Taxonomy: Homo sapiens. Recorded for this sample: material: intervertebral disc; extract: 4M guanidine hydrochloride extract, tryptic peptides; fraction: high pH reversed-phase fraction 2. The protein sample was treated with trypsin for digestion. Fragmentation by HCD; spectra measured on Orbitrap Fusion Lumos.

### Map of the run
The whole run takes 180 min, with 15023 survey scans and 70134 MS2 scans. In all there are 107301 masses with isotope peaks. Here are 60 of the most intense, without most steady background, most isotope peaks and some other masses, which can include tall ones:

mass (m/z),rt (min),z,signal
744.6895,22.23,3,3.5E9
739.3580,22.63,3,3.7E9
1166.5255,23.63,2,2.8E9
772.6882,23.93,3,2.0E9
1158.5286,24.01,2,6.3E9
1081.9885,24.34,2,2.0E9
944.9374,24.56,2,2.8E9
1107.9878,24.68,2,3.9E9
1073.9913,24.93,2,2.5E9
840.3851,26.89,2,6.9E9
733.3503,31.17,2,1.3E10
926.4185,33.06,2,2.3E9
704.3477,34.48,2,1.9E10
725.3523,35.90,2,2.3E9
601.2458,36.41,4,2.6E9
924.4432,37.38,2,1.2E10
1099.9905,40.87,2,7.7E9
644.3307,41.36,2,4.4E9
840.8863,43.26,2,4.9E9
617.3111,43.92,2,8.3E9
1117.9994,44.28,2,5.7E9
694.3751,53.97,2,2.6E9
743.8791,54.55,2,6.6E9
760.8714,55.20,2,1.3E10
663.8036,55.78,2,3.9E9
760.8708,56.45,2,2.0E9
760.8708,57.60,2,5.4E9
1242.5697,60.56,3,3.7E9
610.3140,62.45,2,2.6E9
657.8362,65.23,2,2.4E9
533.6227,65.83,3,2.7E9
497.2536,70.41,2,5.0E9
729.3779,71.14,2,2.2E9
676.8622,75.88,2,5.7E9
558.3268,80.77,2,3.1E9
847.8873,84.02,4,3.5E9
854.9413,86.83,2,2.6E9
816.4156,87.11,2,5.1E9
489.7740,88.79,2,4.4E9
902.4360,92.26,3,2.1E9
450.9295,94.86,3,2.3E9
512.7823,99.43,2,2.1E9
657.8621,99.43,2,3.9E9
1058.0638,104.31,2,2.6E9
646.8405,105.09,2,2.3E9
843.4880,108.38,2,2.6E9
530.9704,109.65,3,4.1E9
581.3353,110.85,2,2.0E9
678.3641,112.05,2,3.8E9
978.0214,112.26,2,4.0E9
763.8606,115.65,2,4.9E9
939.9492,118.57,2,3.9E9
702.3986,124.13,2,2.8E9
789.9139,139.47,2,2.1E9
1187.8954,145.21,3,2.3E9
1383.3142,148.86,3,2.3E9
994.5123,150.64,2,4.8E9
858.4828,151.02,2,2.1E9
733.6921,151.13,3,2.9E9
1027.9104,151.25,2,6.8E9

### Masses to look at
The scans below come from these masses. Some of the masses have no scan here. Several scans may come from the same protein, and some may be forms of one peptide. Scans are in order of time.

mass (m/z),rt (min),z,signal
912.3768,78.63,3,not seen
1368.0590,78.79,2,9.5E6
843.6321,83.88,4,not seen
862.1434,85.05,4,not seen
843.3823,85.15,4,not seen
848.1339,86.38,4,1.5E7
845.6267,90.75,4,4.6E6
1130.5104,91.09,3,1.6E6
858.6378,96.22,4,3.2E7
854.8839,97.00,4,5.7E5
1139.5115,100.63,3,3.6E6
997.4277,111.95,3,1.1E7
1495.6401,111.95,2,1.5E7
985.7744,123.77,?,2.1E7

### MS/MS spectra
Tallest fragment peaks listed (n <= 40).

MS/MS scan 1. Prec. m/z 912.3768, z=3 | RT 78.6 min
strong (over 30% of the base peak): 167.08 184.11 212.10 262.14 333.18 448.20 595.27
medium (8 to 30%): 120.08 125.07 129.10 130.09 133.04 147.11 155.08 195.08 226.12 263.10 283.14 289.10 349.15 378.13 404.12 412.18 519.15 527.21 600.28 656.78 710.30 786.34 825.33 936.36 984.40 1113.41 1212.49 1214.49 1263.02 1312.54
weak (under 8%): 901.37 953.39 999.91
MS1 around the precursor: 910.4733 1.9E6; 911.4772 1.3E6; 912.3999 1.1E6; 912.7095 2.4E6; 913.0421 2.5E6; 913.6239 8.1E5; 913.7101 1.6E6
Marked peaks:
m/z 147.11: y1 +K
m/z 262.14: y2 +D
m/z 333.18: y3 +A
m/z 448.20: y4 +D
m/z 595.27: y5 +F
m/z 710.30: y6 +D
m/z 825.33: y7 +D
m/z 953.39: y8 +Q
m/z 1113.41: y9 +C(+57.02)
m/z 1212.49: y10 +V
m/z 212.10: b2 +PN
m/z 129.10: y1-18
m/z 130.09: y1-17
m/z 936.36: y8-17
m/z 195.08: b2-17
m/z 349.15: b4-17
m/z 184.11: a2
m/z 155.08: internal PG
m/z 263.10: internal DF
m/z 283.14: internal PGQ
m/z 289.10: internal C(+57.02)Q
m/z 378.13: internal DDF
m/z 404.12: internal C(+57.02)QD
m/z 412.18: internal PGQE
m/z 519.15: internal C(+57.02)QDD
m/z 527.21: internal PGQED
m/z 120.08: imm. F
m/z 133.04: imm. C(cam)
ID: PNPGQEDADRDGVGDVC(+57.02)QDDFDADK
ID confidence: probable

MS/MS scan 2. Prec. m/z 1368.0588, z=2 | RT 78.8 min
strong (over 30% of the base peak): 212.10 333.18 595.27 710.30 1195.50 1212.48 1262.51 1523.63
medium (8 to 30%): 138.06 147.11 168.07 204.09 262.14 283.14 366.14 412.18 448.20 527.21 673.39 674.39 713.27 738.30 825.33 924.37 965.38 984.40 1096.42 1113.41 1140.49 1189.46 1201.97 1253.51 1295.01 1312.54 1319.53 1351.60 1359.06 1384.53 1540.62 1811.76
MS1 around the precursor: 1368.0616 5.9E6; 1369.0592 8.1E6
Same neutral mass as scan 1, at another charge and at about the same time. Recurring here: scan 1's y2, y3, y4, y5, y6, y7, y9 and y10.
Marked peaks:
m/z 147.11: y1 +K
m/z 262.14: y2 +D
m/z 333.18: y3 +A
m/z 448.20: y4 +D
m/z 595.27: y5 +F
m/z 710.30: y6 +D
m/z 825.33: y7 +D
m/z 1113.41: y9 +C(+57.02)Q
m/z 1212.48: y10 +V
m/z 1384.53: y12 +GD
m/z 1540.62: y14 +GV
m/z 1811.76: y16 +RD
m/z 1262.51: y23^2
m/z 1319.53: y24^2 +N
m/z 212.10: b2 +PN
m/z 738.30: b7
m/z 924.37: b9 +AD
m/z 1195.50: b11 +RD
m/z 1351.60: b13 +GV
m/z 1523.63: b15 +GD
m/z 1201.97: b22^2
m/z 1295.01: b24^2 +AD
m/z 1253.51: y23-18^2
m/z 1359.06: prec-18^2
m/z 283.14: internal PGQ
m/z 412.18: internal PGQE
m/z 527.21: internal PGQED
ID: PNPGQEDADRDGVGDVC(+57.02)QDDFDADK
ID confidence: secure

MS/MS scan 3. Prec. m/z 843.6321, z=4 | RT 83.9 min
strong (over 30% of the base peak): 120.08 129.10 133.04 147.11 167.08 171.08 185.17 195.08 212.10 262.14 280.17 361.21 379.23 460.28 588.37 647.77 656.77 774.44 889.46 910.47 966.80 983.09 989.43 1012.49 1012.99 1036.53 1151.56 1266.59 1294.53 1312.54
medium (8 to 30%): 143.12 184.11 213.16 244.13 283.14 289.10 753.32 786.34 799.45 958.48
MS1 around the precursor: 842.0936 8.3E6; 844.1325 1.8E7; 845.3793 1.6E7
Marked peaks:
m/z 147.11: y1 +K
m/z 262.14: y2 +D
m/z 361.21: y3 +V
m/z 460.28: y4 +V
m/z 588.37: y5 +K
m/z 774.44: y7 +AD
m/z 889.46: y8 +D
m/z 1036.53: y9 +F
m/z 1151.56: y10 +D
m/z 1266.59: y11 +D
m/z 213.16: b2 +LV
m/z 989.43: b19^2
m/z 129.10: y1-18
m/z 244.13: y2-18
m/z 185.17: a2
m/z 283.14: internal PGQ
m/z 120.08: imm. F
m/z 133.04: imm. C(cam)
ID: LVPN(-17.03)PGQEDADRDGVGDVC(+57.02)QDDFDADKVVDK
ID confidence: outside chance
Close rivals: LVPNPGQ(-17.03)EDADRDGVGDVC(+57.02)QDDFDADKVVDK (outside chance)
Localization is not certain.

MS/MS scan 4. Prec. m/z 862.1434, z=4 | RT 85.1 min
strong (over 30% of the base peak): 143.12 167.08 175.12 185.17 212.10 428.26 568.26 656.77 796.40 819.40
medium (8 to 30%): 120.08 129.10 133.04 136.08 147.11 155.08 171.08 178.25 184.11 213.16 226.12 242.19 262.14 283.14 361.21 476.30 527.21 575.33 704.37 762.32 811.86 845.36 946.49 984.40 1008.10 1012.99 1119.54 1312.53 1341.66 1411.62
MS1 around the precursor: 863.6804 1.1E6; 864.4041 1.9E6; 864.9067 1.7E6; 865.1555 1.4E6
Marked peaks: none
ID: no peptide assigned

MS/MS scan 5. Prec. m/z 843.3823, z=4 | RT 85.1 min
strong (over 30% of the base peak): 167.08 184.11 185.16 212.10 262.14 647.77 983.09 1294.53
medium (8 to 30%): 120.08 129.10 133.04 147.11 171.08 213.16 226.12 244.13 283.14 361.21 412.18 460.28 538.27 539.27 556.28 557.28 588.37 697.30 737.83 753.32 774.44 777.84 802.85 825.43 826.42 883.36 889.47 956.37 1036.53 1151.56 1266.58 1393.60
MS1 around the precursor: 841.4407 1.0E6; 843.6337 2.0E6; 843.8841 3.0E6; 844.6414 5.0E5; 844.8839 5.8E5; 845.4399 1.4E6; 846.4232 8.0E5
Marked peaks:
m/z 147.11: y1 +K
m/z 262.14: y2 +D
m/z 361.21: y3 +V
m/z 460.28: y4 +V
m/z 588.37: y5 +K
m/z 774.44: y7 +AD
m/z 889.47: y8 +D
m/z 1036.53: y9 +F
m/z 1151.56: y10 +D
m/z 1266.58: y11 +D
m/z 777.84: y13^2 +C(+57.02)Q
m/z 983.09: y27^3
m/z 213.16: b2 +LV
m/z 129.10: y1-18
m/z 244.13: y2-18
m/z 185.16: a2
m/z 184.11: internal PN-28
m/z 212.10: internal PN
m/z 283.14: internal PGQ
m/z 412.18: internal PGQE
m/z 120.08: imm. F
m/z 133.04: imm. C(cam)
ID: LVPNPGQEDAD(-18.01)RDGVGDVC(+57.02)QDDFDADKVVDK
ID confidence: outside chance
Close rivals: LVPNPGQEDADRD(-18.01)GVGDVC(+57.02)QDDFDADKVVDK (outside chance); LVPNPGQED(-18.01)ADRDGVGDVC(+57.02)QDDFDADKVVDK (outside chance); LVPNPGQEDADRDGVGD(-18.01)VC(+57.02)QDDFDADKVVDK (outside chance)
Localization is not certain.

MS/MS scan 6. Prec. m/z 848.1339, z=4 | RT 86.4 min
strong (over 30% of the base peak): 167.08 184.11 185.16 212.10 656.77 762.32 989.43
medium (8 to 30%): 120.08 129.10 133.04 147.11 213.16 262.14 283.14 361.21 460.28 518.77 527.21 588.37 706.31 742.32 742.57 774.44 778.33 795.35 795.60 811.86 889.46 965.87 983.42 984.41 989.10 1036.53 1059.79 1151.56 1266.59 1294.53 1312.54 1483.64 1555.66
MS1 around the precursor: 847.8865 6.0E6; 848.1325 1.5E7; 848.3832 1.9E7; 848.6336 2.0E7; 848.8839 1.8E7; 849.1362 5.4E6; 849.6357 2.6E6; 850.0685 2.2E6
Marked peaks:
m/z 147.11: y1 +K
m/z 262.14: y2 +D
m/z 361.21: y3 +V
m/z 460.28: y4 +V
m/z 588.37: y5 +K
m/z 774.44: y7 +AD
m/z 889.46: y8 +D
m/z 1036.53: y9 +F
m/z 518.77: y9^2
m/z 1151.56: y10 +D
m/z 1266.59: y11 +D
m/z 1555.66: y13 +C(+57.02)Q(+0.98)
m/z 778.33: y13^2
m/z 1483.64: y27^2
m/z 989.43: y27^3
m/z 1059.79: y29^3 +PN
m/z 213.16: b2 +LV
m/z 129.10: y1-18
m/z 983.42: y18-17^2
m/z 185.16: a2
m/z 184.11: internal PN-28
m/z 212.10: internal PN
m/z 283.14: internal PGQ
m/z 527.21: internal PGQED
m/z 120.08: imm. F
m/z 133.04: imm. C(cam)
ID: LVPNPGQEDADRDGVGDVC(+57.02)Q(+0.98)DDFDADKVVDK
ID confidence: probable

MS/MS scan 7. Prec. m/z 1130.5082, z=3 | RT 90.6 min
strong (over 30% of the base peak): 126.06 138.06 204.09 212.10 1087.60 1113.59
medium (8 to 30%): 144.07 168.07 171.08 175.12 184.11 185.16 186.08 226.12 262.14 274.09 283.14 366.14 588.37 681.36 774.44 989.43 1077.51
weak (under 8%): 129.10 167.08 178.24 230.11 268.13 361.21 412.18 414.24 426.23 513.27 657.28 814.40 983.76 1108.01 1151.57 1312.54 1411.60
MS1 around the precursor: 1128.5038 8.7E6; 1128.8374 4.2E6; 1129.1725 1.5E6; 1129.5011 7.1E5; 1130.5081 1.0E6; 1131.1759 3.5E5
Marked peaks:
m/z 262.14: y2 +DK
m/z 361.21: y3 +V
m/z 588.37: y5 +KV
m/z 774.44: y7 +AD
m/z 1151.57: y10 +DFD
m/z 129.10: y1-18
m/z 989.43: b19-18^2
m/z 185.16: a2
ID: LVPN(+0.98)PGQEDADRDGVGDVC(+57.02)QDDFDADKVVDK
ID confidence: outside chance
Close rivals: LVPNPGQ(+0.98)EDADRDGVGDVC(+57.02)QDDFDADKVVDK (outside chance); LVPNPGQEDADRDGVGDVC(+57.02)Q(+0.98)DDFDADKVVDK (outside chance)
Localization is not certain.

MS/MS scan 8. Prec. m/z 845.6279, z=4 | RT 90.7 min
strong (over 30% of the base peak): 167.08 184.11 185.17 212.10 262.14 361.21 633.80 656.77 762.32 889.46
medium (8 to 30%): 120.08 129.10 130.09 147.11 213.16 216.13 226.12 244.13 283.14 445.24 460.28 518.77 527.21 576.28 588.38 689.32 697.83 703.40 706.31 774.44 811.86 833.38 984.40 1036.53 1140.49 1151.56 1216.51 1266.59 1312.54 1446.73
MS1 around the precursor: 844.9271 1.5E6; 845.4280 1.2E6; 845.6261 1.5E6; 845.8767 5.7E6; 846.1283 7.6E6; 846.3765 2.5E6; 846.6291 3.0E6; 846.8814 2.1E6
Marked peaks:
m/z 147.11: y1 +K
m/z 262.14: y2 +D
m/z 361.21: y3 +V
m/z 460.28: y4 +V
m/z 588.38: y5 +K
m/z 703.40: y6 +D
m/z 774.44: y7 +A
m/z 889.46: y8 +D
m/z 445.24: y8^2
m/z 1036.53: y9 +F
m/z 518.77: y9^2
m/z 1151.56: y10 +D
m/z 576.28: y10^2
m/z 1266.59: y11 +D
m/z 633.80: y11^2
m/z 697.83: y12^2 +Q
m/z 213.16: b2 +LV
m/z 129.10: y1-18
m/z 130.09: y1-17
m/z 244.13: y2-18
m/z 689.32: y12-17^2
m/z 185.17: a2
m/z 184.11: internal PN-28
m/z 212.10: internal PN
m/z 283.14: internal PGQ
m/z 527.21: internal PGQED
m/z 120.08: imm. F
ID: LVPNPGQEDADRDGVGDVC(+47.98)QDDFDADKVVDK
ID confidence: outside chance

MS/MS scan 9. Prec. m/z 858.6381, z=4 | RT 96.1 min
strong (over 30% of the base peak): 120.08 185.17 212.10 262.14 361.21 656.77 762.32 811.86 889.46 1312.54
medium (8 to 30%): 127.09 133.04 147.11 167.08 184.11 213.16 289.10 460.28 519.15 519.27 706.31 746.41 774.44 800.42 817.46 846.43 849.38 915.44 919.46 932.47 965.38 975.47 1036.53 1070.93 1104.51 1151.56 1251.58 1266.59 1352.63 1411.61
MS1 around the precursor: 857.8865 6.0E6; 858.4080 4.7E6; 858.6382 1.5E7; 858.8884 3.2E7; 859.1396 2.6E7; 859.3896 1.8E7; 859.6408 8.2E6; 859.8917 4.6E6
Marked peaks: none
ID: unknown

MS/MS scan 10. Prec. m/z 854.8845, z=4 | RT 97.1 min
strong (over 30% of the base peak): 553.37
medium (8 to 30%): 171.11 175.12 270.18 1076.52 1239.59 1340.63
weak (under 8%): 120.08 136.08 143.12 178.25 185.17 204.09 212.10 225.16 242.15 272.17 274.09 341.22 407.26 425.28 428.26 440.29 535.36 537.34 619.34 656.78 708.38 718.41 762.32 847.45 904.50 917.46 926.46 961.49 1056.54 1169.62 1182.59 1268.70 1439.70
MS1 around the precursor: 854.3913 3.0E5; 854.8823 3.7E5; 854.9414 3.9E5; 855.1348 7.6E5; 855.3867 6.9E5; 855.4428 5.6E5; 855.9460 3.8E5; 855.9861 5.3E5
Marked peaks:
m/z 917.46: y8
m/z 185.17: a2
m/z 120.08: imm. F
ID: LVPNPGQEDADRDGVGDVC(+57.02)QDDFDADKVVDK(+27.99)
ID confidence: outside chance
Close rivals: (+27.99)-LVPNPGQEDADRDGVGDVC(+57.02)QDDFDADKVVDK (outside chance); LVPNPGQEDADRDGVGDVC(+57.02)QDDFDADK(+27.99)VVDK (outside chance)
Localization is not certain.

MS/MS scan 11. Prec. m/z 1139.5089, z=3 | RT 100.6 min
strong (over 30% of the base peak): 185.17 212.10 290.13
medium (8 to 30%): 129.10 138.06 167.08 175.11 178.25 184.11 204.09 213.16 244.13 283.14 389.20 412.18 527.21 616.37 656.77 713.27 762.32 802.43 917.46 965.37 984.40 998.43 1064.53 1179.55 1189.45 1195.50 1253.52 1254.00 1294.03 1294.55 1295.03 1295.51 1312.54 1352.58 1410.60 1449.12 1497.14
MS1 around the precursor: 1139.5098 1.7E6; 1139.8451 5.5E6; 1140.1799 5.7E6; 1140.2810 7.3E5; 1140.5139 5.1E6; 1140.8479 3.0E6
Marked peaks: none
ID: no confident match

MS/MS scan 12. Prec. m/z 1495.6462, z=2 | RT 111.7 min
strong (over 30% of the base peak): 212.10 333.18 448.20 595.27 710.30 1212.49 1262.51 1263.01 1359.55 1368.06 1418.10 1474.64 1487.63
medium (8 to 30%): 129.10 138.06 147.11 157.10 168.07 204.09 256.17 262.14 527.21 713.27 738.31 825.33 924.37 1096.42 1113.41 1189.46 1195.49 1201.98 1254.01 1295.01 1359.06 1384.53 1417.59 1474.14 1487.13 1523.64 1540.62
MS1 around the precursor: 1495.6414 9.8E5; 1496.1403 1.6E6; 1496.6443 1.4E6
Against scan 1, the neutral mass is about 255.17 Da heavier. Recurring here: scan 1's y2, y3, y4, y5, y6, y7, y9 and y10.
Marked peaks:
m/z 147.11: y1 +K
m/z 262.14: y2 +D
m/z 333.18: y3 +A
m/z 448.20: y4 +D
m/z 595.27: y5 +F
m/z 710.30: y6 +D
m/z 825.33: y7 +D
m/z 1113.41: y9 +C(+57.02)Q
m/z 1212.49: y10 +V
m/z 1384.53: y12 +GD
m/z 1540.62: y14 +GV
m/z 1262.51: y23^2
m/z 1368.06: y25^2 +PN
m/z 1417.59: y26^2 +V
m/z 157.10: b1 +(+43.01)-L
m/z 256.17: b2 +V
m/z 1254.01: y23-17^2
m/z 1359.06: y25-18^2
m/z 1359.55: y25-17^2
m/z 129.10: a1
m/z 1487.13: prec-17^2
m/z 212.10: internal PN
m/z 527.21: internal PGQED
m/z 1263.01: y23^2 M+1
m/z 1418.10: y26^2 M+1
m/z 1487.63: prec-17^2 M+1
ID: (+43.01)-LVPNPGQEDADRDGVGDVC(+57.02)QDDFDADK
ID confidence: probable

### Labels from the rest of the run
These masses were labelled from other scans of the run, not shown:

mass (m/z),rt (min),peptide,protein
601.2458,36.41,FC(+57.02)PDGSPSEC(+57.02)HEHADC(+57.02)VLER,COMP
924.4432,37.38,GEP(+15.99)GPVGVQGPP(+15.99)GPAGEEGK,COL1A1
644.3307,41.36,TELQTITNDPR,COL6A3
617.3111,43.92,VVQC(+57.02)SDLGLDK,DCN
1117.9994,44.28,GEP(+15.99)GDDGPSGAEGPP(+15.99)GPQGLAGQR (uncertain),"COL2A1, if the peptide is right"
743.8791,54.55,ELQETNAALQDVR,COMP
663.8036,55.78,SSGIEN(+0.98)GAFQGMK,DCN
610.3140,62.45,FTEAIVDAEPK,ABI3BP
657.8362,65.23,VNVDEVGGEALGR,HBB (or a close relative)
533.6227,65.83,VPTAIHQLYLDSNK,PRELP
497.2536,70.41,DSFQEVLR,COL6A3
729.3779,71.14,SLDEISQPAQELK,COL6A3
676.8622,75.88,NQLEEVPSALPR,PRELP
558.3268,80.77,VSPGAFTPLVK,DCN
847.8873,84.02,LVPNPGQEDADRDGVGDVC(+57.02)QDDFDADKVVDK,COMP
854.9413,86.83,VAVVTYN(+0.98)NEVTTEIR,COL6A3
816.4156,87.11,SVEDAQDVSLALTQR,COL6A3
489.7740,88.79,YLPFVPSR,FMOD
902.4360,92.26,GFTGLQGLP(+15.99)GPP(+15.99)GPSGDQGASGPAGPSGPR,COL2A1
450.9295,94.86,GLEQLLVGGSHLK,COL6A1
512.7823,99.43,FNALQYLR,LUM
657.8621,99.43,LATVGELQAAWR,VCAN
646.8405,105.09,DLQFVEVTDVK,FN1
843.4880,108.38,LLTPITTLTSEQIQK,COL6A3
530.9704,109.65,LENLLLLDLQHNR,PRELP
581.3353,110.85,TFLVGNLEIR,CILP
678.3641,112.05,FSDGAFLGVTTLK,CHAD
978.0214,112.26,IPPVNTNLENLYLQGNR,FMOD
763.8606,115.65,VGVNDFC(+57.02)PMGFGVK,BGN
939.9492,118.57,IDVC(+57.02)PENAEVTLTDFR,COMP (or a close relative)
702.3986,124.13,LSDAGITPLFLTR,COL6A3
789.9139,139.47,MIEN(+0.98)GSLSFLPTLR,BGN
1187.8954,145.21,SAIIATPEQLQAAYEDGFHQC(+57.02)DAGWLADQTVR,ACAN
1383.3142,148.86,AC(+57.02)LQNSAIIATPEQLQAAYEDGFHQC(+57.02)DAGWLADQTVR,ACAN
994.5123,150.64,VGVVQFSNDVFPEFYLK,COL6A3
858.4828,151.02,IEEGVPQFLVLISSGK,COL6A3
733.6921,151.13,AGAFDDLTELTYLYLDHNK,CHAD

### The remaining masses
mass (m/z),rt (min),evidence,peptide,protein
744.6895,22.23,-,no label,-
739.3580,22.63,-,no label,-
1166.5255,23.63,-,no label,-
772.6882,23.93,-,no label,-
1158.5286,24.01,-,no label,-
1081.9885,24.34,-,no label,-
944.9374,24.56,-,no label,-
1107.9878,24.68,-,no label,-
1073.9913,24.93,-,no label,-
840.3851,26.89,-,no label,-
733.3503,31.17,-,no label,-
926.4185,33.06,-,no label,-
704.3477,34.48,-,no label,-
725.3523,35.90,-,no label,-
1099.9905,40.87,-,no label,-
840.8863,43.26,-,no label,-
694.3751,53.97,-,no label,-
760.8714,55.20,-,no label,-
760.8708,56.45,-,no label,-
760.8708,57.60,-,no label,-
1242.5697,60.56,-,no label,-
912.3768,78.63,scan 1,PNPGQEDADRDGVGDVC(+57.02)QDDFDADK,COMP
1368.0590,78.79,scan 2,PNPGQEDADRDGVGDVC(+57.02)QDDFDADK,COMP
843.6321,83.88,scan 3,LVPN(-17.03)PGQEDADRDGVGDVC(+57.02)QDDFDADKVVDK (only a guess),"COMP, if the peptide is right"
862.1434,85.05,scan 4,no label,-
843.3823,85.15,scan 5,LVPNPGQEDAD(-18.01)RDGVGDVC(+57.02)QDDFDADKVVDK (only a guess),"COMP, if the peptide is right"
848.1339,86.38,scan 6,LVPNPGQEDADRDGVGDVC(+57.02)Q(+0.98)DDFDADKVVDK,COMP
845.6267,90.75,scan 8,LVPNPGQEDADRDGVGDVC(+47.98)QDDFDADKVVDK (only a guess),"COMP, if the peptide is right"
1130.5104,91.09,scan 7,LVPN(+0.98)PGQEDADRDGVGDVC(+57.02)QDDFDADKVVDK (only a guess),"COMP, if the peptide is right"
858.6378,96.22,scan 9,no label,-
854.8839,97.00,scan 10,LVPNPGQEDADRDGVGDVC(+57.02)QDDFDADKVVDK(+27.99) (only a guess),"COMP, if the peptide is right"
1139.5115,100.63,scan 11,no label,-
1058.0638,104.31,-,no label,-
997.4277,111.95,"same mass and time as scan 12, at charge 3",(+43.01)-LVPNPGQEDADRDGVGDVC(+57.02)QDDFDADK,COMP
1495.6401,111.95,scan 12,(+43.01)-LVPNPGQEDADRDGVGDVC(+57.02)QDDFDADK,COMP
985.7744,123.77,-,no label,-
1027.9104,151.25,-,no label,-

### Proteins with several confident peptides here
- Scans 1, 2, 6 and 12: 3 peptides of Cartilage oligomeric matrix protein (COMP, P49747). These scans cover residues 486-516 of its 757 residues. Scans 3, 5, 7, 8 and 10 may belong here too.